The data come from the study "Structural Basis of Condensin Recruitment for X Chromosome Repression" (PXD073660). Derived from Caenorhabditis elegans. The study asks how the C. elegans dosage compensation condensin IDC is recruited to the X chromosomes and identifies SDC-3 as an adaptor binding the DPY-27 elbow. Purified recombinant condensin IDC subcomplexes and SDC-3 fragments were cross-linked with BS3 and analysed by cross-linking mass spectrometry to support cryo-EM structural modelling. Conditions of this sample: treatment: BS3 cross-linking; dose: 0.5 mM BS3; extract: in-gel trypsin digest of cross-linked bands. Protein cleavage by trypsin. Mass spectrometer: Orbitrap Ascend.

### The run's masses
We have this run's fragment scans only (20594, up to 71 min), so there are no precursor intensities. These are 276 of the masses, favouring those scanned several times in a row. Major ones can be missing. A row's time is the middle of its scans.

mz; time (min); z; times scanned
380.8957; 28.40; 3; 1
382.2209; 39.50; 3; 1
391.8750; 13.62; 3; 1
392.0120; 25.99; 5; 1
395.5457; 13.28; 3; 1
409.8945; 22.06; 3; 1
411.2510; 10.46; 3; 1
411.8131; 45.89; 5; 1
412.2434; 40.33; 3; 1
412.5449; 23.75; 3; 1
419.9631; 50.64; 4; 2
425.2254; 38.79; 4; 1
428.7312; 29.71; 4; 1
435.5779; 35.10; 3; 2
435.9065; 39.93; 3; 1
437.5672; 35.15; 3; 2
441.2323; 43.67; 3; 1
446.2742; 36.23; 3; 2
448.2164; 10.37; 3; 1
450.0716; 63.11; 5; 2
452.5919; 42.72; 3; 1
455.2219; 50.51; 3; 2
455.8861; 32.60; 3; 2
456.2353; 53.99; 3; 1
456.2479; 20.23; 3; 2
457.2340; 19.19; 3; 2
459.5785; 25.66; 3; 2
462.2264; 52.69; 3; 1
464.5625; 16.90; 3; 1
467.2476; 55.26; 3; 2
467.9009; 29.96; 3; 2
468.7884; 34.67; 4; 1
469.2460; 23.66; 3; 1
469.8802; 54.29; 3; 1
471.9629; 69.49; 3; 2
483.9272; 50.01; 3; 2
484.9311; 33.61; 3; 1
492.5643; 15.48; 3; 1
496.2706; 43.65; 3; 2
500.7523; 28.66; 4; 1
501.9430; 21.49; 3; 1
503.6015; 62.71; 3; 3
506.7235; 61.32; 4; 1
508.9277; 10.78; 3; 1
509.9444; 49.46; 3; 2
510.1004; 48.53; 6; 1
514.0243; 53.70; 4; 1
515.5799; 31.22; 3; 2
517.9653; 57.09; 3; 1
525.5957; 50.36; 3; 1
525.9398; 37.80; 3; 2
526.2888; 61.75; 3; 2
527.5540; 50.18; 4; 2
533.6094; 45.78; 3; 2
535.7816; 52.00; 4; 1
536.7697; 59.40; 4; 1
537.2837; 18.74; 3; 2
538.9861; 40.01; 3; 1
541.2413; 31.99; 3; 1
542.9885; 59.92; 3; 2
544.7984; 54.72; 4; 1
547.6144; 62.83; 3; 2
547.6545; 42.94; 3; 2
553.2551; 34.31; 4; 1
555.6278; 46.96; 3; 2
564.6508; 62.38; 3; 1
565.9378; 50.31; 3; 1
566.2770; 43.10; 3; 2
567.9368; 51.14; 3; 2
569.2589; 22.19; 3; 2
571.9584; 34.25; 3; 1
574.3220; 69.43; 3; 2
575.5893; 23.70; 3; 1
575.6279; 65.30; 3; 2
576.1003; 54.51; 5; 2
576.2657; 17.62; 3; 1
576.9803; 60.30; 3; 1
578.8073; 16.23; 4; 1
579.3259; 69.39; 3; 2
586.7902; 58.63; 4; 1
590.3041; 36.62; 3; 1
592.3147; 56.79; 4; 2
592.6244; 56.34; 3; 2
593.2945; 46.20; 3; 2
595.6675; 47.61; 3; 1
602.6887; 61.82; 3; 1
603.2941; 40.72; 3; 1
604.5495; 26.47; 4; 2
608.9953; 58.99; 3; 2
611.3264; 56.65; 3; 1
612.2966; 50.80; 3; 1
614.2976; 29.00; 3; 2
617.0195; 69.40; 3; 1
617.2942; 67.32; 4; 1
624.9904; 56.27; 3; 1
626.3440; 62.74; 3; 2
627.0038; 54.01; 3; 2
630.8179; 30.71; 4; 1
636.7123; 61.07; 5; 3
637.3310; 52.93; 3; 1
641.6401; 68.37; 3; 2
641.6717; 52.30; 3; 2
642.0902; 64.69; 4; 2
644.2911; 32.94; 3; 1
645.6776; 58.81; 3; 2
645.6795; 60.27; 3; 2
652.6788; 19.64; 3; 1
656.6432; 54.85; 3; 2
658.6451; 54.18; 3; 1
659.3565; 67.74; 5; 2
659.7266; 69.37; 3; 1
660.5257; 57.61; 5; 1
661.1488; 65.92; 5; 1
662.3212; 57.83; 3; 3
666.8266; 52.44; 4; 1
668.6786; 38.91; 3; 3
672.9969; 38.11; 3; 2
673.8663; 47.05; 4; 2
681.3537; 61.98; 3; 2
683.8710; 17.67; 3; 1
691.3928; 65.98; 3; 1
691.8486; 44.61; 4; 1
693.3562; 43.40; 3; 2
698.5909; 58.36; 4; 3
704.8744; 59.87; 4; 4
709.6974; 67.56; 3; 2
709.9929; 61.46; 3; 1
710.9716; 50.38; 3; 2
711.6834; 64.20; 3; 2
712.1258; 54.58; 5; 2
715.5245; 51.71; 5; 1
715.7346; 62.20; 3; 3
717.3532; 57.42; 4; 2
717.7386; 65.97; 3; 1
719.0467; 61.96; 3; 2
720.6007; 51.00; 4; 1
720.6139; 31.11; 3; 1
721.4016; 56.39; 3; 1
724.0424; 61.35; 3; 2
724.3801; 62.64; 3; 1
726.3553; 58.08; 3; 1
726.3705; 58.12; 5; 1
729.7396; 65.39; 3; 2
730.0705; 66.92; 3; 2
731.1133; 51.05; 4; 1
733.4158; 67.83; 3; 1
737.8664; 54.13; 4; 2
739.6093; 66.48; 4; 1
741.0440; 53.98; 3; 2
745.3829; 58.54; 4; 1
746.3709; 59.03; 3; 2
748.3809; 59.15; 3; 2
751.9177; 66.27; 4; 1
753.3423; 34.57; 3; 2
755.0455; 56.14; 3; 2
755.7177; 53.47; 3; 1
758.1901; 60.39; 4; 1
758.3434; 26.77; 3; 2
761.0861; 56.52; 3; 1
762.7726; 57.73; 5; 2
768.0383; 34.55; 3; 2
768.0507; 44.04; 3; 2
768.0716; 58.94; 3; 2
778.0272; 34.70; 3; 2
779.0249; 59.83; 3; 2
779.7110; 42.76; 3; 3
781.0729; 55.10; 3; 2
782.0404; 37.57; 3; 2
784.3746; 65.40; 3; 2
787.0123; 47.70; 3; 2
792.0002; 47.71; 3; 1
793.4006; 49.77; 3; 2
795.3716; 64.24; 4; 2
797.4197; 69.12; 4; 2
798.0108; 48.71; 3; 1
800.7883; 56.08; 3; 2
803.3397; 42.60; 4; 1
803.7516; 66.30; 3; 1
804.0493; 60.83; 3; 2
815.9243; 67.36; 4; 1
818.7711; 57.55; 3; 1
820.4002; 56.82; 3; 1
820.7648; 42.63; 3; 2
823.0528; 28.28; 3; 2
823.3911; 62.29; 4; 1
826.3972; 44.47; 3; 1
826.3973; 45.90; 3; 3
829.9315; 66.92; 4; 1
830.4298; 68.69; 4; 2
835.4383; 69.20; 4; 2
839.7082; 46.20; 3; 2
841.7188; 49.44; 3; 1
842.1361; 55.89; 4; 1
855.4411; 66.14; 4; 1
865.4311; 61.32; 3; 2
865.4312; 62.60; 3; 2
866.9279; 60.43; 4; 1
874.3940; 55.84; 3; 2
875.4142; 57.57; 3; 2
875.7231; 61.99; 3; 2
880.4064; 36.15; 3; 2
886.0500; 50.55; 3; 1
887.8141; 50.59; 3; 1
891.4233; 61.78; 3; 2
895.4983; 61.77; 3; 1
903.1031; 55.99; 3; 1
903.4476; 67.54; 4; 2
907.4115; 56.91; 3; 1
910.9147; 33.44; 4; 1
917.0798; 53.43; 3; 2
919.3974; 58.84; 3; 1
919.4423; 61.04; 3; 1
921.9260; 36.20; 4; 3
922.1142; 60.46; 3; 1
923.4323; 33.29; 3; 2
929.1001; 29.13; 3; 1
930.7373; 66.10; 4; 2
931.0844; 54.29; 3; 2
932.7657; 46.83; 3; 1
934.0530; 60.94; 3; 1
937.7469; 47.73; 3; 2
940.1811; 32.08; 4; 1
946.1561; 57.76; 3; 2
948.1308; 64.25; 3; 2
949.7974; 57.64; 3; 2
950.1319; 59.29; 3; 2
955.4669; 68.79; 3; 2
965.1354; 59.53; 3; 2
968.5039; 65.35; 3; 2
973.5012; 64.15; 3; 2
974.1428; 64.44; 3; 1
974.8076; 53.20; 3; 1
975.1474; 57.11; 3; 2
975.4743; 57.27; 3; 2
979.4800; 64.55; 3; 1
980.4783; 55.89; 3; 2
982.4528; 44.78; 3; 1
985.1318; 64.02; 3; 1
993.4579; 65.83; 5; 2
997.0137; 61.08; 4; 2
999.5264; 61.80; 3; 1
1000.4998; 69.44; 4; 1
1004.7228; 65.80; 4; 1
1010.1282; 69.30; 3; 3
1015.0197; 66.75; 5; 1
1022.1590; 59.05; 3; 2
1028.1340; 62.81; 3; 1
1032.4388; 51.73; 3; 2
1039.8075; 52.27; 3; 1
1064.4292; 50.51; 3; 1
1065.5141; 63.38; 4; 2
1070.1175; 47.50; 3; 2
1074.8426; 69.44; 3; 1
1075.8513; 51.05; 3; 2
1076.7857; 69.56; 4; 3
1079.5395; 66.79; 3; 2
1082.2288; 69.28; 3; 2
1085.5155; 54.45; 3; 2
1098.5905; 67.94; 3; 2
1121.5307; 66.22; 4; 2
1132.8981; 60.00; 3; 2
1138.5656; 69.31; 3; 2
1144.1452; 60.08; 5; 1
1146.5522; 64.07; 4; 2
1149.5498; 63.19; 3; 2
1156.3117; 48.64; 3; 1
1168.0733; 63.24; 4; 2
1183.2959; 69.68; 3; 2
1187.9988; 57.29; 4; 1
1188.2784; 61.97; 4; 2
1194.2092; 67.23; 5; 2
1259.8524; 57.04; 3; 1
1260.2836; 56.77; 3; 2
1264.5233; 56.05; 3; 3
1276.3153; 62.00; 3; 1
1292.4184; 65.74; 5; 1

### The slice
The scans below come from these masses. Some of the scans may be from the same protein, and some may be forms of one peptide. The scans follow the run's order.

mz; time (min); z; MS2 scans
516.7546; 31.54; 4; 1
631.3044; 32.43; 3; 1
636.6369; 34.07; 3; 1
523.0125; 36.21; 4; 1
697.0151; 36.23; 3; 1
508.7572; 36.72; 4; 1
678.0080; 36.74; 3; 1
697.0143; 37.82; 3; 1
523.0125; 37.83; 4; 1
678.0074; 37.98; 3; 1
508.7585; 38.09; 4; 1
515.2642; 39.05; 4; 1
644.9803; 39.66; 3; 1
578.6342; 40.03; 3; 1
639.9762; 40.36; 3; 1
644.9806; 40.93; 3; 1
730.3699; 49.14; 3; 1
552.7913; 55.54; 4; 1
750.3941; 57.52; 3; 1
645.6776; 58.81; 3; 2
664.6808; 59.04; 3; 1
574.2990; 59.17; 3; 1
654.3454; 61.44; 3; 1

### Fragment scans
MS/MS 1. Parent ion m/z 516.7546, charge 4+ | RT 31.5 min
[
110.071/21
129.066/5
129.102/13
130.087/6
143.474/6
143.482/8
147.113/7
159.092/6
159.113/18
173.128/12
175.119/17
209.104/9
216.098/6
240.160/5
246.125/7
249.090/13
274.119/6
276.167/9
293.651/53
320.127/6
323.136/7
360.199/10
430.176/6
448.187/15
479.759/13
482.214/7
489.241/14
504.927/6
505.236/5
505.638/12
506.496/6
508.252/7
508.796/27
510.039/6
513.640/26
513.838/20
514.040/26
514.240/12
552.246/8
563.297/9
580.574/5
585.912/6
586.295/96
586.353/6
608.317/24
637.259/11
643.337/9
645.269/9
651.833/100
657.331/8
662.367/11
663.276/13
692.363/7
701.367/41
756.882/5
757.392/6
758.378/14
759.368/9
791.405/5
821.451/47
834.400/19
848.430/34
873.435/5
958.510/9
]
Interpretation: M[Oxidation]TAQSQVSWAHP[Oxidation]EYIKR, probability 65%
From: Zinc finger protein sdc-3 (sdc-3, P34706), if the peptide is right
Assignments:
  110.071 imm(H)
  159.092 imm(W)
  175.119 y1
  249.090 b2
  320.127 b3
  430.176 b4-H2O
  448.187 b4
  479.759 y7^2
  482.214 int SWAH
  608.317 y9^2
  645.269 b6-H2O
  651.833 y10^2
  663.276 b6
  692.363 y11-H2O^2
  701.367 y11^2
  756.882 y12-NH3^2
  821.451 y6
  958.510 y7

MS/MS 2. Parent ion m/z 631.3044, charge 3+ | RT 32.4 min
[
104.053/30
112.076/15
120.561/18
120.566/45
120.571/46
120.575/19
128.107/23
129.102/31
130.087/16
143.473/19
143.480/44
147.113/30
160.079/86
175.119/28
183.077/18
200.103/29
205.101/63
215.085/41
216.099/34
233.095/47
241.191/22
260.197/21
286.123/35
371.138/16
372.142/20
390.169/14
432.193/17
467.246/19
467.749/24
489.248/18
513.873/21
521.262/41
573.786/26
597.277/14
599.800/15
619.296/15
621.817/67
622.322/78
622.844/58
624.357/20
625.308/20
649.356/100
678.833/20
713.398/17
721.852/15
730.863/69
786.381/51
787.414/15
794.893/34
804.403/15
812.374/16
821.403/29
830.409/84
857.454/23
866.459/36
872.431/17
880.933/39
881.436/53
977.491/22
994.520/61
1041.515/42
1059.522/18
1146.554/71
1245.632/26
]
Interpretation: MTAQSQVSW[Oxidation]AHPEYIK, probability 90%
From: Zinc finger protein sdc-3 (sdc-3, P34706)
Assignments:
  104.053 imm(M)
  129.102 y1-H2O
  130.087 y1-NH3
  147.113 y1
  200.103 int AQ
  205.101 a2
  215.085 b2-H2O
  216.099 int QS
  233.095 b2
  260.197 y2
  286.123 b3-H2O
  390.169 int PEY
  432.193 b4
  521.262 y8-H2O^2
  573.786 y9^2
  625.308 p-H2O^3
  649.356 y5
  678.833 y11-NH3^2
  721.852 y12-H2O^2
  730.863 y12^2
  786.381 y13-NH3^2
  794.893 y13^2
  821.403 y14-H2O^2
  830.409 y14^2
  857.454 y7
  872.431 y15-NH3^2
  880.933 y15^2
  881.436 y15^2 13C
  1041.515 y8-H2O
  1059.522 y8
  1146.554 y9
  1245.632 y10

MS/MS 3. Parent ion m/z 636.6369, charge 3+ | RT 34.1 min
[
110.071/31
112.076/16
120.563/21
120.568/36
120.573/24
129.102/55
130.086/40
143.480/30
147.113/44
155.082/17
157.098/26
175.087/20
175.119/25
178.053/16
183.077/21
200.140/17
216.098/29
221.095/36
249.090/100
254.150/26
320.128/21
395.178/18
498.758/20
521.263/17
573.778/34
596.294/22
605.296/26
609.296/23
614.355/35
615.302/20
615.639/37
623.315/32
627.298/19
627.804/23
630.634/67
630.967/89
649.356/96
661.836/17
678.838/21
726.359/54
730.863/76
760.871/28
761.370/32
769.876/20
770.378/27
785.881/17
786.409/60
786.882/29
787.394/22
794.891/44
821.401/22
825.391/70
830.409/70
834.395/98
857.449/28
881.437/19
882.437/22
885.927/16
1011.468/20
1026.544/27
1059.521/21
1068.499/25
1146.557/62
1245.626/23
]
Against scan 2, this peptide measures about 16.00 Da heavier. Recurring here: scan 2's y7, y8, y9, y9^2, y10, y12^2, y13^2 and y14^2. Moved by the same mass: scan 2's b2 to 249.090.
Interpretation: M[Oxidation]TAQSQVSW[Oxidation]AHPEYIK, probability 90%
From: Zinc finger protein sdc-3 (sdc-3, P34706)
Assignments:
  110.071 imm(H)
  129.102 y1-H2O
  130.086 y1-NH3
  147.113 y1
  216.098 int QS
  221.095 a2
  249.090 b2
  320.128 b3
  521.263 y8-H2O^2
  573.778 y9^2
  615.302 p-CH4SO^3
  615.639 p-CH4SO^3 13C
  623.315 y10^2
  630.634 p-H2O^3
  630.967 p-NH3^3
  649.356 y5
  678.838 y11-NH3^2
  730.863 y12^2
  785.881 y13-H2O^2
  786.409 y6
  794.891 y13^2
  821.401 y14-H2O^2
  830.409 y14^2
  857.449 y7
  1059.521 y8
  1146.557 y9
  1245.626 y10

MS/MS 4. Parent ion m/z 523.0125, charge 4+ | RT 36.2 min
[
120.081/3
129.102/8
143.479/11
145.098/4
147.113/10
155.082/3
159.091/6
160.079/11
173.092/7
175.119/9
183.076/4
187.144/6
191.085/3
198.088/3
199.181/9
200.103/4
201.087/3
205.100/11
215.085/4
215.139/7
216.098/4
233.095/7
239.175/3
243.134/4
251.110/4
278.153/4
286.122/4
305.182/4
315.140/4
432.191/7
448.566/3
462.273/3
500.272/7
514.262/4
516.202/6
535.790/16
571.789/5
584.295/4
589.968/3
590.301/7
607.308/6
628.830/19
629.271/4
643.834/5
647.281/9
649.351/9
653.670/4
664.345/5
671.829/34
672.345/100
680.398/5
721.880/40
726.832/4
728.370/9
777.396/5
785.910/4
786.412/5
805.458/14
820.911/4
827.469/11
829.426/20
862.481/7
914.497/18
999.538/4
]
Compared with scan 2, this peptide measures about 197.13 Da heavier. Shared peaks include scan 2's b2 and b4. Shifted by that mass, divided by the ion's charge: that scan's y9^2 to 672.345 (y10^2 here), y12^2 to 829.426 (y13^2 here).
Interpretation: MTAQSQVSWAH[Carbamidomethyl]PEYIKR, probability 60%; alternatively MTAQSQVSWAHPEYIK[Carbamidomethyl]R, probability 10%
These differ only in where the modification sits.
From: Zinc finger protein sdc-3 (sdc-3, P34706), if the peptide is right
Assignments, assuming the first:
  145.098 int TA-CO
  155.082 int TA-H2O
  159.091 imm(W)
  173.092 int TA
  175.119 y1
  198.088 int QS-H2O
  200.103 int AQ
  205.100 a2
  215.085 b2-H2O
  216.098 int QS
  233.095 b2
  286.122 b3-H2O
  432.191 b4
  448.566 y10^3
  500.272 y7^2
  535.790 y8^2
  628.830 y9^2
  629.271 b6-H2O
  647.281 b6
  672.345 y10^2
  721.880 y11^2
  777.396 y12-NH3^2
  785.910 y12^2
  786.412 y12^2 13C
  805.458 y6
  820.911 y13-NH3^2
  829.426 y13^2
  999.538 y7

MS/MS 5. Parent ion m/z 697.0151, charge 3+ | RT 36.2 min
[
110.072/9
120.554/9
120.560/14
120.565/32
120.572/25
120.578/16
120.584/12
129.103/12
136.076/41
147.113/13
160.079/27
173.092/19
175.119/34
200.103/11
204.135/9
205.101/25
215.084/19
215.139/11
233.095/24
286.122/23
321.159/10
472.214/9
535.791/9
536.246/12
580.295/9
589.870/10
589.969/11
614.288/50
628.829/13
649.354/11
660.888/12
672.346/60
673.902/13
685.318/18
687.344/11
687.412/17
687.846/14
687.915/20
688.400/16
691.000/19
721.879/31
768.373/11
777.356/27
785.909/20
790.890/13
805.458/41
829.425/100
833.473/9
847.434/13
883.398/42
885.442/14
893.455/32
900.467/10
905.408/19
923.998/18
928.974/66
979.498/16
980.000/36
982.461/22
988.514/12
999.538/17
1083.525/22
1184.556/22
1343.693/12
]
Compared with scan 2, this peptide measures about 197.13 Da heavier. The peaks in common include that scan's b2. Shifted by that mass, divided by the ion's charge: scan 2's y9 to 1343.693 (y10 here), y9^2 to 672.346 (y10^2 here), y12^2 to 829.425 (y13^2 here), y13^2 to 893.455 (y14^2 here), y14^2 to 928.974 (y15^2 here).
Interpretation: MTAQSQVSWAH[Carbamidomethyl]PEYIKR, probability 75%
From: Zinc finger protein sdc-3 (sdc-3, P34706), if the peptide is right
Assignments:
  110.072 imm(H)
  136.076 imm(Y)
  173.092 int TA
  175.119 y1
  200.103 int AQ
  205.101 a2
  215.084 b2-H2O
  233.095 b2
  286.122 b3-H2O
  535.791 y8^2
  628.829 y9^2
  672.346 y10^2
  721.879 y11^2
  785.909 y12^2
  805.458 y6
  829.425 y13^2
  893.455 y14^2
  928.974 y15^2
  979.498 y16^2
  980.000 y16^2 13C
  999.538 y7
  1343.693 y10

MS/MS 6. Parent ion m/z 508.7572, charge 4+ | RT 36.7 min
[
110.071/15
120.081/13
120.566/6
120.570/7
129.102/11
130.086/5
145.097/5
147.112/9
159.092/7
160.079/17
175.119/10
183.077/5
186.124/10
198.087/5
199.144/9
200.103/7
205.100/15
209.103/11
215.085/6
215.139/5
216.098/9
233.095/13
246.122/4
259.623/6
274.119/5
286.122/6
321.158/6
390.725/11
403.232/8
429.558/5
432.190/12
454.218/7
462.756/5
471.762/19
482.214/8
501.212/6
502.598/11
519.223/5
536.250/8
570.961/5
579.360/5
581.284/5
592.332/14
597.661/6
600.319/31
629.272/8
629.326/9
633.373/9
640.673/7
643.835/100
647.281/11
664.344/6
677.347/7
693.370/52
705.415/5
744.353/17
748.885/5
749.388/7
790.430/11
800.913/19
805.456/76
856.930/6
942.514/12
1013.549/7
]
Compared with scan 2, the neutral mass is about 140.11 Da heavier. Recurring here: that scan's b2 and b4. Shifted by that mass, divided by the ion's charge: that scan's y9^2 to 643.835 (y10^2 here), y12^2 to 800.913 (y13^2 here).
Interpretation: MTAQSQVSWAHPEYIKR, probability 99%
From: Zinc finger protein sdc-3 (sdc-3, P34706)
Assignments:
  110.071 imm(H)
  159.092 imm(W)
  175.119 y1
  198.087 int QS-H2O
  200.103 int AQ
  205.100 a2
  209.103 int AH
  215.085 b2-H2O
  216.098 int QS
  233.095 b2
  246.122 int SW-CO
  274.119 int SW
  286.122 b3-H2O
  403.232 y6^2
  429.558 y10^3
  432.190 b4
  462.756 y7-H2O^2
  471.762 y7^2
  482.214 int SWAH
  501.212 b5-H2O
  519.223 b5
  579.360 y4
  600.319 y9^2
  629.272 b6-H2O
  643.835 y10^2
  647.281 b6
  693.370 y11^2
  748.885 y12-NH3^2
  749.388 y12-NH3^2 13C
  800.913 y13^2
  805.456 y6
  942.514 y7
  1013.549 y8

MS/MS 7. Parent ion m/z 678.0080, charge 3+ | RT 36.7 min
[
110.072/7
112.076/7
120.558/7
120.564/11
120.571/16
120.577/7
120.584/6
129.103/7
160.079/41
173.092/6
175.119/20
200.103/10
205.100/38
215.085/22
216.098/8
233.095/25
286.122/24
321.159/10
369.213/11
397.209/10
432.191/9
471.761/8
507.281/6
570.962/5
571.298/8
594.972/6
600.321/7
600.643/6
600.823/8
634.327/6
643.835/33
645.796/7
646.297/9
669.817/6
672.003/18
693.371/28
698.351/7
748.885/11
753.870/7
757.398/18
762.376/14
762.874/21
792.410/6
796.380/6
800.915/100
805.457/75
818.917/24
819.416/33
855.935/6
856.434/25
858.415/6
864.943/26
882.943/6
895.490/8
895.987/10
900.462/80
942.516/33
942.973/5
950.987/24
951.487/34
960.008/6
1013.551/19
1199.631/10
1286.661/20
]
Same neutral mass as scan 6, at another charge and at about the same time. Recurring here: that scan's y6, y7, y7^2, y8, y9^2, y10^2, y11^2 and y13^2.
Interpretation: MTAQSQVSWAHPEYIKR, probability 99%
From: Zinc finger protein sdc-3 (sdc-3, P34706)
Assignments:
  110.072 imm(H)
  173.092 int TA
  175.119 y1
  200.103 int AQ
  205.100 a2
  215.085 b2-H2O
  216.098 int QS
  233.095 b2
  286.122 b3-H2O
  432.191 b4
  471.761 y7^2
  507.281 y8^2
  600.321 y9^2
  600.643 y15^3
  600.823 y9^2 13C
  634.327 y16^3
  643.835 y10^2
  672.003 p-H2O^3
  693.371 y11^2
  748.885 y12-NH3^2
  757.398 y12^2
  800.915 y13^2
  805.457 y6
  855.935 y14-H2O^2
  856.434 y14-NH3^2
  864.943 y14^2
  900.462 y15^2
  942.516 y7
  950.987 y16^2
  951.487 y16^2 13C
  1013.551 y8
  1199.631 y9
  1286.661 y10

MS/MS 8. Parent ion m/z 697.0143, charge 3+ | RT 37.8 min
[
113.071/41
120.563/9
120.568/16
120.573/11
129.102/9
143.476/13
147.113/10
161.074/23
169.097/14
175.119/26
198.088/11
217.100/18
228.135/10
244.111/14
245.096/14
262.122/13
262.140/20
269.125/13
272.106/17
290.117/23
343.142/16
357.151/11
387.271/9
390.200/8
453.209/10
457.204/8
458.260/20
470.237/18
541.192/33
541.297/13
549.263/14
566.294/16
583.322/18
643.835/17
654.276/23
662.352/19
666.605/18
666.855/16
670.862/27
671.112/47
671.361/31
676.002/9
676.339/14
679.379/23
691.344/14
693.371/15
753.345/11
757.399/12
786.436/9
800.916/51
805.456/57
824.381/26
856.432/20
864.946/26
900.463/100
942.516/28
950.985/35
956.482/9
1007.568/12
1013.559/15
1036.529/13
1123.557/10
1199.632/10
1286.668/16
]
Against scan 7, this peptide measures about 57.02 Da heavier. Shared peaks include that scan's y10, y10^2, y11^2, y12^2, y13^2, y14^2, y15^2 and y16^2. Shifted by that mass: that scan's b2 to 290.117.
Interpretation: [Carbamidomethyl]-MTAQSQVSWAHPEYIKR, probability 80%; alternatively M[Carbamidomethyl]TAQSQVSWAHPEYIKR, probability 10%
These differ only in where the modification sits.
From: Zinc finger protein sdc-3 (sdc-3, P34706)
Assignments, assuming the first:
  161.074 a1
  175.119 y1
  228.135 int QV
  262.122 a2
  272.106 b2-H2O
  290.117 b2
  343.142 b3-H2O
  643.835 y10^2
  691.344 p-NH3^3
  693.371 y11^2
  757.399 y12^2
  800.916 y13^2
  805.456 y6
  856.432 y14-NH3^2
  864.946 y14^2
  900.463 y15^2
  942.516 y7
  950.985 y16^2
  1013.559 y8
  1199.632 y9
  1286.668 y10

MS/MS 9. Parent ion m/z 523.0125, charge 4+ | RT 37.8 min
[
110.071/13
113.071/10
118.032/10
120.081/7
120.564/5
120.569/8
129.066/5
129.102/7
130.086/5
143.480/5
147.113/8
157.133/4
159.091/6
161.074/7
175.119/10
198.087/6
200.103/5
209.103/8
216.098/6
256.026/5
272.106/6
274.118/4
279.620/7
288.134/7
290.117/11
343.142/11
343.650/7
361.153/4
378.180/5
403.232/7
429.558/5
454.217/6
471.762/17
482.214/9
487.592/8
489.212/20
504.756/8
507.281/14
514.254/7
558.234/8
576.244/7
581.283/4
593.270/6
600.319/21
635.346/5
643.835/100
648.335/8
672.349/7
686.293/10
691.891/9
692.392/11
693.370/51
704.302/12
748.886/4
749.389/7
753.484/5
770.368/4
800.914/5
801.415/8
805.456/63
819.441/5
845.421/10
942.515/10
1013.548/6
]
Compared with scan 7, this peptide measures about 57.02 Da heavier. The peaks in common include that scan's y7, y7^2, y8, y8^2, y9^2, y10^2, y11^2 and y13^2. Moved by the same mass: that scan's b2 to 290.117, b4 to 489.212.
Interpretation: [Carbamidomethyl]-MTAQSQVSWAHPEYIKR, probability 60%; alternatively M[Carbamidomethyl]TAQSQVSWAHPEYIKR, probability 10%
These differ only in where the modification sits.
From: Zinc finger protein sdc-3 (sdc-3, P34706), if the peptide is right
Assignments, assuming the first:
  110.071 imm(H)
  159.091 imm(W)
  161.074 a1
  175.119 y1
  198.087 int QS-H2O
  200.103 int AQ
  209.103 int AH
  216.098 int QS
  272.106 b2-H2O
  274.118 int SW
  290.117 b2
  343.142 b3-H2O
  361.153 b3
  403.232 y6^2
  429.558 y10^3
  471.762 y7^2
  482.214 int SWAH
  489.212 b4
  507.281 y8^2
  558.234 b5-H2O
  576.244 b5
  600.319 y9^2
  643.835 y10^2
  686.293 b6-H2O
  693.370 y11^2
  704.302 b6
  748.886 y12-NH3^2
  749.389 y12-NH3^2 13C
  800.914 y13^2
  801.415 y13^2 13C
  805.456 y6
  942.515 y7
  1013.548 y8

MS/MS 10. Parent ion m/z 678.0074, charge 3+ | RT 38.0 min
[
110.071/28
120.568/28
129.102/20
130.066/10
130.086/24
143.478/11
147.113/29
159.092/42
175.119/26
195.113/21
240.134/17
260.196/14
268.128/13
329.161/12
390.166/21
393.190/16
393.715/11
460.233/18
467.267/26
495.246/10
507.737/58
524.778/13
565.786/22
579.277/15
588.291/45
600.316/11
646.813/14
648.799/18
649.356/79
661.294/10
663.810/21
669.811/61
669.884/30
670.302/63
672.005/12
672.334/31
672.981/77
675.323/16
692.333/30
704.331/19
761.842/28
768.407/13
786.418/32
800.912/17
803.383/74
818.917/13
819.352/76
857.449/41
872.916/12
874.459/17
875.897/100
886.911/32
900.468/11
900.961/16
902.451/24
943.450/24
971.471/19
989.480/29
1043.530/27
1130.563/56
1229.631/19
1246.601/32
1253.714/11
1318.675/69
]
Against scan 3, this peptide measures about 124.11 Da heavier. Shared peaks include scan 3's y1, y5, y6 and y7.
Interpretation: RMTAQSQVSWAHPEYIK, probability 99%
From: Zinc finger protein sdc-3 (sdc-3, P34706)
Assignments:
  110.071 imm(H)
  129.102 y1-H2O
  130.086 y1-NH3
  147.113 y1
  159.092 imm(W)
  260.196 y2
  329.161 b6-H2O^2
  390.166 int PEY
  393.190 b7-H2O^2
  393.715 y6^2
  460.233 b4
  495.246 b9^2
  565.786 y9^2
  579.277 b10-H2O^2
  588.291 b5
  649.356 y5
  672.005 p-H2O^3
  672.334 p-NH3^3
  675.323 b6
  692.333 b12^2
  768.407 y6-H2O
  786.418 y6
  803.383 b7
  857.449 y7
  874.459 a8
  886.911 b15^2
  902.451 b8
  943.450 b16^2
  971.471 b9-H2O
  989.480 b9
  1043.530 y8
  1130.563 y9
  1229.631 y10
  1246.601 b11

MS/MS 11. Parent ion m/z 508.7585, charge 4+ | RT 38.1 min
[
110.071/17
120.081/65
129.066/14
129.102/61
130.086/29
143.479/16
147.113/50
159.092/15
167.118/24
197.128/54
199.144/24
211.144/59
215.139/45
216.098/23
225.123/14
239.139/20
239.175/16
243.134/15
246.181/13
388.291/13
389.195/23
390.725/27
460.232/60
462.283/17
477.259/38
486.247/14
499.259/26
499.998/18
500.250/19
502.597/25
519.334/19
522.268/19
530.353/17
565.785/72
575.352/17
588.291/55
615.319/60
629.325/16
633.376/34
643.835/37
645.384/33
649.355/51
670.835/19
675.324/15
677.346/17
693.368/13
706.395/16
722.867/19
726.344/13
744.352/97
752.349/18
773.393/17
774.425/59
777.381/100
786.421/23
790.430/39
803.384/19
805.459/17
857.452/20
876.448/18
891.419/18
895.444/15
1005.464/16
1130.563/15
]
Same neutral mass as scan 10, at another charge and at about the same time. Recurring here: that scan's b6, b7, y1, y5, y6, y7, y9 and y9^2.
Interpretation: RMTAQSQVSWAHPEYIK, probability 99%
From: Zinc finger protein sdc-3 (sdc-3, P34706)
Assignments:
  110.071 imm(H)
  129.102 y1-H2O
  130.086 y1-NH3
  147.113 y1
  159.092 imm(W)
  389.195 b3
  460.232 b4
  522.268 y8^2
  565.785 y9^2
  588.291 b5
  615.319 y10^2
  649.355 y5
  670.835 y11-NH3^2
  675.324 b6
  722.867 y12^2
  786.421 y6
  803.384 b7
  857.452 y7
  1130.563 y9

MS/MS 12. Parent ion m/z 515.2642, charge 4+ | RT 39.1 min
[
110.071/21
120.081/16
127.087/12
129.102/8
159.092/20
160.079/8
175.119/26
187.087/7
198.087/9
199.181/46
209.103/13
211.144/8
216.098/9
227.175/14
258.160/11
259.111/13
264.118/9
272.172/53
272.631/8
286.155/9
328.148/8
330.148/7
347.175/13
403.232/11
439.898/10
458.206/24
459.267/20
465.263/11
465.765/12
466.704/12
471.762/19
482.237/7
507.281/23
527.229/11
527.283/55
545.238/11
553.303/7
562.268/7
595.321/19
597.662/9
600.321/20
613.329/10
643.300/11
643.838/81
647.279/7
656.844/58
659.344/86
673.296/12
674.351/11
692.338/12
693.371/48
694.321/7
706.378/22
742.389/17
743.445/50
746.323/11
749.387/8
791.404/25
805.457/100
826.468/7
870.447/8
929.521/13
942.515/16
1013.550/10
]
Compared with scan 7, the neutral mass is about 26.03 Da heavier. Shared peaks include scan 7's y6, y7, y7^2, y8, y8^2, y9^2, y10^2 and y11^2. Shifted by that mass: that scan's b4 to 458.206.
Interpretation: [Delta:H(2)C(2)]-MTAQSQVSWAHPEYIKR, probability 85%
From: Zinc finger protein sdc-3 (sdc-3, P34706)
Assignments:
  110.071 imm(H)
  159.092 imm(W)
  175.119 y1
  259.111 b2
  330.148 b3
  403.232 y6^2
  458.206 b4
  471.762 y7^2
  507.281 y8^2
  527.229 b5-H2O
  545.238 b5
  600.321 y9^2
  643.838 y10^2
  673.296 b6
  693.371 y11^2
  805.457 y6
  942.515 y7
  1013.550 y8

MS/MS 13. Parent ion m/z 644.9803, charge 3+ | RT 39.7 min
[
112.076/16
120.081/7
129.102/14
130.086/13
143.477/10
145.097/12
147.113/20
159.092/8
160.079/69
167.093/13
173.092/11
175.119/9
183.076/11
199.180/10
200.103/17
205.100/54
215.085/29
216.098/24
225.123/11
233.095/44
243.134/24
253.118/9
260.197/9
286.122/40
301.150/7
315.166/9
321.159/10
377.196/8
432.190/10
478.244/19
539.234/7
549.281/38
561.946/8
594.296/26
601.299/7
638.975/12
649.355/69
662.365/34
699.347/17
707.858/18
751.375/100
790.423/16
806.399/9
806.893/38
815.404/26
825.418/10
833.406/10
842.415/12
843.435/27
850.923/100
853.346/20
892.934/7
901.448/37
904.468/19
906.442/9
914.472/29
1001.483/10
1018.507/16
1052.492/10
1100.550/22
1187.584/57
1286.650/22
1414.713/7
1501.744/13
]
Relative to scan 2, this peptide measures about 41.03 Da heavier. Recurring here: scan 2's b2, b4, y1, y2 and y5. Moved by the same mass, divided by the ion's charge: that scan's y8 to 1100.550, y9 to 1187.584, y9^2 to 594.296, y10 to 1286.650, y12^2 to 751.375.
Interpretation: MTAQSQVSWAH[Carbamidomethyl]PEYIK, probability 90%
From: Zinc finger protein sdc-3 (sdc-3, P34706)
Assignments:
  129.102 y1-H2O
  130.086 y1-NH3
  145.097 int TA-CO
  147.113 y1
  159.092 imm(W)
  173.092 int TA
  200.103 int AQ
  205.100 a2
  215.085 b2-H2O
  216.098 int QS
  233.095 b2
  260.197 y2
  286.122 b3-H2O
  301.150 int TAQ
  315.166 int SQV
  432.190 b4
  539.234 int SWAH[Carbamidomethyl]
  594.296 y9^2
  601.299 y15^3
  638.975 p-H2O^3
  649.355 y5
  699.347 y11-NH3^2
  707.858 y11^2
  751.375 y12^2
  806.399 y13-H2O^2
  806.893 y13-NH3^2
  815.404 y13^2
  825.418 y6-H2O
  842.415 y14-NH3^2
  843.435 y6
  850.923 y14^2
  892.934 y15-NH3^2
  901.448 y15^2
  914.472 y7
  1100.550 y8
  1187.584 y9
  1286.650 y10
  1414.713 y11
  1501.744 y12

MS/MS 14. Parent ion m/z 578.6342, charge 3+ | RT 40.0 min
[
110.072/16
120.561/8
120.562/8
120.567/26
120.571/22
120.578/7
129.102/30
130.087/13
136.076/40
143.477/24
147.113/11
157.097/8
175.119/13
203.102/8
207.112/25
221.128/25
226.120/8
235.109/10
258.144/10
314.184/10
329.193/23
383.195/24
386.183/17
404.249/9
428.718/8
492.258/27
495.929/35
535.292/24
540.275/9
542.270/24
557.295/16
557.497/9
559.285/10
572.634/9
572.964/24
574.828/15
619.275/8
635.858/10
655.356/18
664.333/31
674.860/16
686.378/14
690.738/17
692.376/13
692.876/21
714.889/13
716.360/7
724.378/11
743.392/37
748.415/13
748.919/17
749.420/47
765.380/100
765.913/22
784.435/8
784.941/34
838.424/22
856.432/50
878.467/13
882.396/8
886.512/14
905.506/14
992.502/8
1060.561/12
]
Interpretation: TFHGVISNITEMKEK, probability 99%
From: Zinc finger protein sdc-3 (sdc-3, P34706)
Assignments:
  110.072 imm(H)
  129.102 y1-H2O
  130.087 y1-NH3
  147.113 y1
  157.097 int GV
  221.128 a2
  258.144 y2-H2O
  383.195 y6^2
  386.183 b3
  404.249 y3
  428.718 b8^2
  495.929 y13^3
  535.292 y4
  540.275 y9^2
  542.270 b5
  572.634 p-H2O^3
  572.964 p-NH3^3
  655.356 b6
  664.333 y5
  674.860 y12^2
  724.378 b7-H2O
  743.392 y13^2
  765.380 y6
  838.424 b8-H2O
  856.432 b8
  878.467 y7
  992.502 y8

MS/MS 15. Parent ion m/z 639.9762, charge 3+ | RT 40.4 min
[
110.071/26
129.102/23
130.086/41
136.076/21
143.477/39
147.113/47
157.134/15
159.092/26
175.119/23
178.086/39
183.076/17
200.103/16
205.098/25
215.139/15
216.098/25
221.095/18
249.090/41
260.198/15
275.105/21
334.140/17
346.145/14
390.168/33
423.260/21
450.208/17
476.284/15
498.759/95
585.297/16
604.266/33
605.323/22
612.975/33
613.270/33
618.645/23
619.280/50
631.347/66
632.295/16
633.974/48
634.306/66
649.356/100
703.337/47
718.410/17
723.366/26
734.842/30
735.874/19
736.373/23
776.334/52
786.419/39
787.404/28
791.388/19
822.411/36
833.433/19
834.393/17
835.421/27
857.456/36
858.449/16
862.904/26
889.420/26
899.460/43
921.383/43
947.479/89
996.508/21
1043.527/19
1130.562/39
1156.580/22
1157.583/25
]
Against scan 13, the neutral mass is about 15.01 Da lighter. Recurring here: scan 13's y1, y2 and y5.
Interpretation: [Acetyl]-MTAQSQVSWAHPEYIK, probability 85%
From: Zinc finger protein sdc-3 (sdc-3, P34706)
Assignments:
  110.071 imm(H)
  129.102 y1-H2O
  130.086 y1-NH3
  136.076 imm(Y)
  147.113 y1
  159.092 imm(W)
  260.198 y2
  275.105 b2
  346.145 b3
  390.168 int PEY
  423.260 y3
  631.347 y5-H2O
  633.974 p-H2O^3
  634.306 p-NH3^3
  649.356 y5
  786.419 y6
  822.411 y14^2
  857.456 y7
  1043.527 y8
  1130.562 y9

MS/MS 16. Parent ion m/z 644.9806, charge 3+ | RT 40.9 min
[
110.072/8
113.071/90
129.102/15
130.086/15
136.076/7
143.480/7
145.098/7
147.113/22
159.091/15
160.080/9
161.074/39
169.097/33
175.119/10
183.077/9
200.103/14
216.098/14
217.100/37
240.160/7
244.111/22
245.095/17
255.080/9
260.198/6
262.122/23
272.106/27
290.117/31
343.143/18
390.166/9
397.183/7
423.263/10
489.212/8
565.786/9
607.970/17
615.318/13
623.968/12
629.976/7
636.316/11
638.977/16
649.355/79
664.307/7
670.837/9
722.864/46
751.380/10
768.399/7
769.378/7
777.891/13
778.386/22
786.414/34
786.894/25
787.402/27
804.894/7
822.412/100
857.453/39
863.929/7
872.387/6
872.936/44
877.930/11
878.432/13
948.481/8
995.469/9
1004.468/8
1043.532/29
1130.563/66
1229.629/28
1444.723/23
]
Same precursor as scan 13. A modification may sit on another residue here, which would move the fragments between the two sites. The peaks in common include that scan's y1, y2 and y5.
Interpretation: [Carbamidomethyl]-MTAQSQVSWAHPEYIK, probability 65%; alternatively M[Carbamidomethyl]TAQSQVSWAHPEYIK, probability 25%
These differ only in where the modification sits.
From: Zinc finger protein sdc-3 (sdc-3, P34706)
Assignments, assuming the first:
  110.072 imm(H)
  129.102 y1-H2O
  130.086 y1-NH3
  136.076 imm(Y)
  147.113 y1
  159.091 imm(W)
  161.074 a1
  200.103 int AQ
  216.098 int QS
  260.198 y2
  262.122 a2
  272.106 b2-H2O
  290.117 b2
  343.143 b3-H2O
  390.166 int PEY
  423.263 y3
  489.212 b4
  565.786 y9^2
  615.318 y10^2
  638.977 p-H2O^3
  649.355 y5
  670.837 y11-NH3^2
  722.864 y12^2
  768.399 y6-H2O
  777.891 y13-H2O^2
  778.386 y13-NH3^2
  786.414 y6
  786.894 y13^2
  787.402 y13^2 13C
  822.412 y14^2
  857.453 y7
  863.929 y15-H2O^2
  872.387 b8-H2O
  872.936 y15^2
  1043.532 y8
  1130.563 y9
  1229.629 y10
  1444.723 y12

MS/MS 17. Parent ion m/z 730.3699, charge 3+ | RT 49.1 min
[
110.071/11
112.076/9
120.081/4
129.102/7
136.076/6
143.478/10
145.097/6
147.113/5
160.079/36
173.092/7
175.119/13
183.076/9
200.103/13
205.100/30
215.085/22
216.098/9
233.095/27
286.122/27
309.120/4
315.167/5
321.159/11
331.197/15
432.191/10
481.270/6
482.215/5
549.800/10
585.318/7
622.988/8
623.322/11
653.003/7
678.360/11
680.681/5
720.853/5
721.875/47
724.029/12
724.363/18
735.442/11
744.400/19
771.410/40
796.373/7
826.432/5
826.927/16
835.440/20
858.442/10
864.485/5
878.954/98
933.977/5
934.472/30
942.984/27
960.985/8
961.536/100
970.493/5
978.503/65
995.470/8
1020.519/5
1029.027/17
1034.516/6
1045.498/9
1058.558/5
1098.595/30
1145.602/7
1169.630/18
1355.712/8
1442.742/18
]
Interpretation: MTAQSQVSWAHPEYIKRR with an M+1 precursor, probability 90%
From: Zinc finger protein sdc-3 (sdc-3, P34706)
Assignments:
  110.071 imm(H)
  136.076 imm(Y)
  175.119 y1
  205.100 a2
  215.085 b2-H2O
  233.095 b2
  286.122 b3-H2O
  432.191 b4
  481.270 y7^2
  549.800 y8^2
  585.318 y9^2
  678.360 y10^2
  721.875 y11^2
  724.029 p-H2O^3
  724.363 p-NH3^3
  735.442 y5
  771.410 y12^2
  826.432 y13-H2O^2
  826.927 y13-NH3^2
  835.440 y13^2
  864.485 y6
  878.954 y14^2
  933.977 y15-H2O^2
  934.472 y15-NH3^2
  942.984 y15^2
  961.536 y7
  978.503 y16^2
  1020.519 y17-NH3^2
  1029.027 y17^2
  1098.595 y8
  1169.630 y9
  1355.712 y10
  1442.742 y11

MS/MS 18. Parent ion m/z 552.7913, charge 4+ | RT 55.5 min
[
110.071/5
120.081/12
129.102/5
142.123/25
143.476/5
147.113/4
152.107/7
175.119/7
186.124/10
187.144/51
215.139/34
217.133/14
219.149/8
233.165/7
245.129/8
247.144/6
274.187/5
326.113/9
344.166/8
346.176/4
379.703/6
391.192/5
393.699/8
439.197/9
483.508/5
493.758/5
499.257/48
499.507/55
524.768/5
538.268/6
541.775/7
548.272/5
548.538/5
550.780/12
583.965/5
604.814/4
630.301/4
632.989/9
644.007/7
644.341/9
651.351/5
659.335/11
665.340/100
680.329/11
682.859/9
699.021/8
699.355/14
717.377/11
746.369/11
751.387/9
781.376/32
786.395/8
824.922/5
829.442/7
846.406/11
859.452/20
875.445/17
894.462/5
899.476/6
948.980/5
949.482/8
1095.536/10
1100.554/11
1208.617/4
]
Interpretation: ITPFTFHGVISNITEM[Oxidation]KEK, probability 99%
From: Zinc finger protein sdc-3 (sdc-3, P34706)
Assignments:
  110.071 imm(H)
  120.081 imm(F)
  129.102 y1-H2O
  147.113 y1
  187.144 a2
  215.139 b2
  217.133 int PF-CO
  245.129 int PF
  346.176 int TPF
  391.192 y6^2
  499.257 y17^4
  499.507 y17^4 13C
  548.272 y9^2
  548.538 p-NH3^4
  583.965 y15^3
  604.814 y10^2
  630.301 int PFTFH
  632.989 y16^3
  665.340 y17^3
  680.329 y5
  682.859 y12^2
  699.021 y18^3
  699.355 y18^3 13C
  717.377 y6-CH4SO
  751.387 y13^2
  781.376 y6
  824.922 y14^2
  875.445 y15^2
  894.462 y7
  948.980 y16^2
  949.482 y16^2 13C
  1095.536 y9
  1208.617 y10

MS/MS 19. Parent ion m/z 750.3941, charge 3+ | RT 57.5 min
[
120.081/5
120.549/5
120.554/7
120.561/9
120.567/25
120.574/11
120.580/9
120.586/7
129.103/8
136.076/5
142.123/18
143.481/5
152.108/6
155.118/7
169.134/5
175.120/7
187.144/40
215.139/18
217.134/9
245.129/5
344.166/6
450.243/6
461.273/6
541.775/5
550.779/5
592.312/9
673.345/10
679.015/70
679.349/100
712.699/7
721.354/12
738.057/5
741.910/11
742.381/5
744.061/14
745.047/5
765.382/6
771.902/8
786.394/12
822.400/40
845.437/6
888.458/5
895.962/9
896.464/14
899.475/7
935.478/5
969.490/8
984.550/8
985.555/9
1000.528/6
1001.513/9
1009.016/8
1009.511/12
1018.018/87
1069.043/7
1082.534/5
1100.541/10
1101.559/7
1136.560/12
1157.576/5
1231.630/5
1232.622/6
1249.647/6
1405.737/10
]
Relative to scan 18, this peptide measures about 41.02 Da heavier. Shared peaks include scan 18's b2. Moved by the same mass: that scan's y5 to 721.354, y6 to 822.400, y7 to 935.478, y9 to 1136.560, y10 to 1249.647.
Interpretation: ITPFTFHGVISNITEMK[Carbamidomethyl]EK, probability 55%; alternatively ITPFTFHGVISNITEMKE[Carbamidomethyl]K, probability 20%
These differ only in where the modification sits.
From: Zinc finger protein sdc-3 (sdc-3, P34706), if the peptide is right
Assignments, assuming the first:
  120.081 imm(F)
  129.103 y1-H2O
  187.144 a2
  215.139 b2
  461.273 y3
  592.312 y4
  679.015 y17^3
  679.349 y17^3 13C
  712.699 y18^3
  721.354 y5
  771.902 y13^2
  822.400 y6
  845.437 y14^2
  895.962 y15^2
  896.464 y15^2 13C
  935.478 y7
  969.490 y16^2
  1000.528 b9
  1009.016 y17-H2O^2
  1009.511 y17-NH3^2
  1018.018 y17^2
  1136.560 y9
  1231.630 y10-H2O
  1232.622 y10-NH3
  1249.647 y10
  1405.737 y12

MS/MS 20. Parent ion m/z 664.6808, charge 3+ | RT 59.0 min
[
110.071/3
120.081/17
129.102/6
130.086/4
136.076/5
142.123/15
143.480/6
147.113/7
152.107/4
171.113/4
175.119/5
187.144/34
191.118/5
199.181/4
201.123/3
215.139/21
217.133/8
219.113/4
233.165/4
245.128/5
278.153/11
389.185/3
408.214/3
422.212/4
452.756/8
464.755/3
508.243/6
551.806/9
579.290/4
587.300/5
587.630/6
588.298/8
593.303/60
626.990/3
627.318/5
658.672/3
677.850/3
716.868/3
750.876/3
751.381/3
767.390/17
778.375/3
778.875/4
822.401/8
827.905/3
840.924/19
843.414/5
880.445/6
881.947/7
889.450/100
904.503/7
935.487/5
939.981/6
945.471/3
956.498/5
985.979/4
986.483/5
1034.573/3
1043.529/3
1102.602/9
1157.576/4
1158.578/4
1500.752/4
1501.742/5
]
Compared with scan 18, the neutral mass is about 216.12 Da lighter. Shared peaks include scan 18's b2 and y1. Shifted by that mass, divided by the ion's charge: scan 18's y14^2 to 716.868 (y12^2 here), y15^2 to 767.390 (y13^2 here), y16^2 to 840.924 (y14^2 here), y17^3 to 593.303 (y15^3 here).
Interpretation: ITPFTFH[Carbamidomethyl]GVISNITEMK, probability 70%
From: Zinc finger protein sdc-3 (sdc-3, P34706), if the peptide is right
Assignments:
  110.071 imm(H)
  120.081 imm(F)
  129.102 y1-H2O
  130.086 y1-NH3
  147.113 y1
  187.144 a2
  201.123 int IS
  215.139 b2
  217.133 int PF-CO
  245.128 int PF
  278.153 y2
  389.185 y3-H2O
  508.243 y4
  593.303 y15^3
  658.672 p-H2O^3
  716.868 y12^2
  767.390 y13^2
  822.401 y7
  840.924 y14^2
  880.445 y15-H2O^2
  889.450 y15^2
  935.487 y8
  939.981 y16^2

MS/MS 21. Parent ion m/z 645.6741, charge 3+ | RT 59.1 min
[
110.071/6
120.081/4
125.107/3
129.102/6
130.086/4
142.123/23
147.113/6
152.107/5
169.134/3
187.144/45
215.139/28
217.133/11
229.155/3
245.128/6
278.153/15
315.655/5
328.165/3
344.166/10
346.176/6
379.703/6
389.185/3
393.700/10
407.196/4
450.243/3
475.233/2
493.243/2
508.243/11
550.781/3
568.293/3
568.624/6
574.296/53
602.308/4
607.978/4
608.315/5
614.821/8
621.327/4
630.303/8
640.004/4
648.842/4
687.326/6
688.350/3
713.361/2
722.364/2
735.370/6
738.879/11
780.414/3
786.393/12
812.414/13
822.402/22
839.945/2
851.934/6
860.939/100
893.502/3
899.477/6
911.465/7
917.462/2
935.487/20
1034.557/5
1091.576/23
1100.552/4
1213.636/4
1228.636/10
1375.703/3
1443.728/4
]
Relative to scan 18, this peptide measures about 273.14 Da lighter. The peaks in common include scan 18's b2 and y1. Moved by the same mass: that scan's y5 to 407.196 (y3 here), y6 to 508.243 (y4 here), y7 to 621.327 (y5 here), y9 to 822.402 (y7 here), y10 to 935.487 (y8 here).
Interpretation: ITPFTFHGVISNITEMK, probability 99%
From: Zinc finger protein sdc-3 (sdc-3, P34706)
Assignments:
  110.071 imm(H)
  120.081 imm(F)
  129.102 y1-H2O
  130.086 y1-NH3
  147.113 y1
  187.144 a2
  215.139 b2
  217.133 int PF-CO
  245.128 int PF
  278.153 y2
  328.165 int TPF-H2O
  346.176 int TPF
  389.185 y3-H2O
  407.196 y3
  493.243 int PFTF
  508.243 y4
  574.296 y15^3
  607.978 y16^3
  608.315 y16^3 13C
  614.821 y11^2
  621.327 y5
  630.303 int PFTFH
  648.842 b12-H2O^2
  687.326 int PFTFHG
  688.350 y12^2
  735.370 y6
  738.879 y13^2
  812.414 y14^2
  822.402 y7
  851.934 y15-H2O^2
  860.939 y15^2
  911.465 y16^2
  935.487 y8
  1034.557 y9
  1091.576 y10
  1228.636 y11
  1375.703 y12

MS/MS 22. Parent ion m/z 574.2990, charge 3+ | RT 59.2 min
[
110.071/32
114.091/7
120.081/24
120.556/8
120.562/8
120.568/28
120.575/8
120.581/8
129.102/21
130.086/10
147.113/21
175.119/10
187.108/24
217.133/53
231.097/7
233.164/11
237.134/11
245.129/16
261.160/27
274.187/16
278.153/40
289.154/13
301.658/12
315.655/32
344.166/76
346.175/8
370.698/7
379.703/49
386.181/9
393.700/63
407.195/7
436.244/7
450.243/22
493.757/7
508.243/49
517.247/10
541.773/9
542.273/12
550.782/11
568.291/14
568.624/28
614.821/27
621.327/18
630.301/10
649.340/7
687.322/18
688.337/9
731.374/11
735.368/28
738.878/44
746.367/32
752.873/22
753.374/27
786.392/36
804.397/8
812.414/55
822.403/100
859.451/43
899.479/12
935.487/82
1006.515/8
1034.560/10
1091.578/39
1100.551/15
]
Against scan 21, this peptide measures about 214.13 Da lighter. The peaks in common include scan 21's y6, y7, y8, y9, y10, y11^2, y13^2 and y14^2.
Interpretation: PFTFHGVISNITEMK, probability 90%
From: Zinc finger protein sdc-3 (sdc-3, P34706)
Assignments:
  110.071 imm(H)
  120.081 imm(F)
  129.102 y1-H2O
  130.086 y1-NH3
  147.113 y1
  217.133 a2
  231.097 int TE
  245.129 b2
  278.153 y2
  315.655 b5^2
  344.166 b6^2
  346.175 b3
  386.181 int TFH
  393.700 b7^2
  407.195 y3
  450.243 b8^2
  493.757 b9^2
  508.243 y4
  541.773 b10-H2O^2
  550.782 b10^2
  568.291 p-H2O^3
  568.624 p-NH3^3
  614.821 y11^2
  621.327 y5
  630.301 b5
  687.322 b6
  735.368 y6
  738.878 y13^2
  786.392 b7
  804.397 y7-H2O
  812.414 y14^2
  822.403 y7
  899.479 b8
  935.487 y8
  1034.560 y9
  1091.578 y10
  1100.551 b10

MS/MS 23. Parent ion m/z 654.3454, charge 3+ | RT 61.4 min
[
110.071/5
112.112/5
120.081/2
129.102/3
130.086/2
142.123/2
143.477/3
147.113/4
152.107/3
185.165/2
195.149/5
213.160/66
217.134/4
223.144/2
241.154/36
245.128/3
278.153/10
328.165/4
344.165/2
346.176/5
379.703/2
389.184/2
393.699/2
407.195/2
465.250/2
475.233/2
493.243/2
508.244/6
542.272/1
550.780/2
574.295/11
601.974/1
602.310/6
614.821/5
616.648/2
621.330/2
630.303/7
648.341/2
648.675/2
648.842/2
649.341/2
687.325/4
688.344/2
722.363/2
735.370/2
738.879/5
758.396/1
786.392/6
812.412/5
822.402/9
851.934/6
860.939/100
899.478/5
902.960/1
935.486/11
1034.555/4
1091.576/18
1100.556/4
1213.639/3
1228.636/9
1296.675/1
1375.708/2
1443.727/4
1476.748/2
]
Relative to scan 21, this peptide measures about 26.01 Da heavier. Recurring here: that scan's y10, y11, y11^2, y12, y13^2, y14^2, y15^2 and y15^3. Moved by the same mass: that scan's b2 to 241.154.
Interpretation: [Delta:H(2)C(2)]-ITPFTFHGVISNITEMK, probability 85%
From: Zinc finger protein sdc-3 (sdc-3, P34706)
Assignments:
  110.071 imm(H)
  112.112 a1
  120.081 imm(F)
  129.102 y1-H2O
  130.086 y1-NH3
  147.113 y1
  213.160 a2
  217.134 int PF-CO
  223.144 b2-H2O
  241.154 b2
  245.128 int PF
  278.153 y2
  328.165 int TPF-H2O
  346.176 int TPF
  389.184 y3-H2O
  407.195 y3
  493.243 int PFTF
  508.244 y4
  574.295 y15^3
  614.821 y11^2
  621.330 y5
  630.303 int PFTFH
  648.341 p-H2O^3
  648.675 p-NH3^3
  687.325 int PFTFHG
  735.370 y6
  738.879 y13^2
  812.412 y14^2
  822.402 y7
  851.934 y15-H2O^2
  860.939 y15^2
  935.486 y8
  1034.555 y9
  1091.576 y10
  1228.636 y11
  1375.708 y12
  1476.748 y13

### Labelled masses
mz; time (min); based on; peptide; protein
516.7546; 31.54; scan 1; M[Oxidation]TAQSQVSWAHP[Oxidation]EYIKR (uncertain); sdc-3, if the peptide is right
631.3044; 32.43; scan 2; MTAQSQVSW[Oxidation]AHPEYIK; sdc-3
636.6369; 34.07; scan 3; M[Oxidation]TAQSQVSW[Oxidation]AHPEYIK; sdc-3
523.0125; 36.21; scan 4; MTAQSQVSWAH[Carbamidomethyl]PEYIKR (uncertain); sdc-3, if the peptide is right
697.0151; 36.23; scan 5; MTAQSQVSWAH[Carbamidomethyl]PEYIKR (uncertain); sdc-3, if the peptide is right
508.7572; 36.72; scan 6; MTAQSQVSWAHPEYIKR; sdc-3
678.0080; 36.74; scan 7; MTAQSQVSWAHPEYIKR; sdc-3
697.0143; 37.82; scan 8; [Carbamidomethyl]-MTAQSQVSWAHPEYIKR (site uncertain); sdc-3
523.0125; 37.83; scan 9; [Carbamidomethyl]-MTAQSQVSWAHPEYIKR (uncertain); sdc-3, if the peptide is right
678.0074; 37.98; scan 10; RMTAQSQVSWAHPEYIK; sdc-3
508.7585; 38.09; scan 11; RMTAQSQVSWAHPEYIK; sdc-3
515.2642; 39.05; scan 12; [Delta:H(2)C(2)]-MTAQSQVSWAHPEYIKR; sdc-3
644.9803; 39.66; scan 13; MTAQSQVSWAH[Carbamidomethyl]PEYIK; sdc-3
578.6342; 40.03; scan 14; TFHGVISNITEMKEK; sdc-3
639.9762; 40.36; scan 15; [Acetyl]-MTAQSQVSWAHPEYIK; sdc-3
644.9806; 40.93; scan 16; [Carbamidomethyl]-MTAQSQVSWAHPEYIK (site uncertain); sdc-3
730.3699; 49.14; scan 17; MTAQSQVSWAHPEYIKRR with an M+1 precursor; sdc-3
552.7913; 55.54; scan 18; ITPFTFHGVISNITEM[Oxidation]KEK; sdc-3
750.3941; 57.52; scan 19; ITPFTFHGVISNITEMK[Carbamidomethyl]EK (uncertain); sdc-3, if the peptide is right
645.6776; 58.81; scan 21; ITPFTFHGVISNITEMK; sdc-3
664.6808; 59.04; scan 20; ITPFTFH[Carbamidomethyl]GVISNITEMK (uncertain); sdc-3, if the peptide is right
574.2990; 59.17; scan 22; PFTFHGVISNITEMK; sdc-3
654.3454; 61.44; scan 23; [Delta:H(2)C(2)]-ITPFTFHGVISNITEMK; sdc-3

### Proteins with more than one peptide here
- Scans 2, 3, 6, 7, 8, 10, 11, 12, 13, 14, 15, 16, 17, 18, 21, 22 and 23: 8 peptides of Zinc finger protein sdc-3 (sdc-3, P34706). These scans cover residues 1910-1928 and 1963-1981 of its 2150 residues. Scans 1, 4, 5, 9, 19 and 20 may belong here too.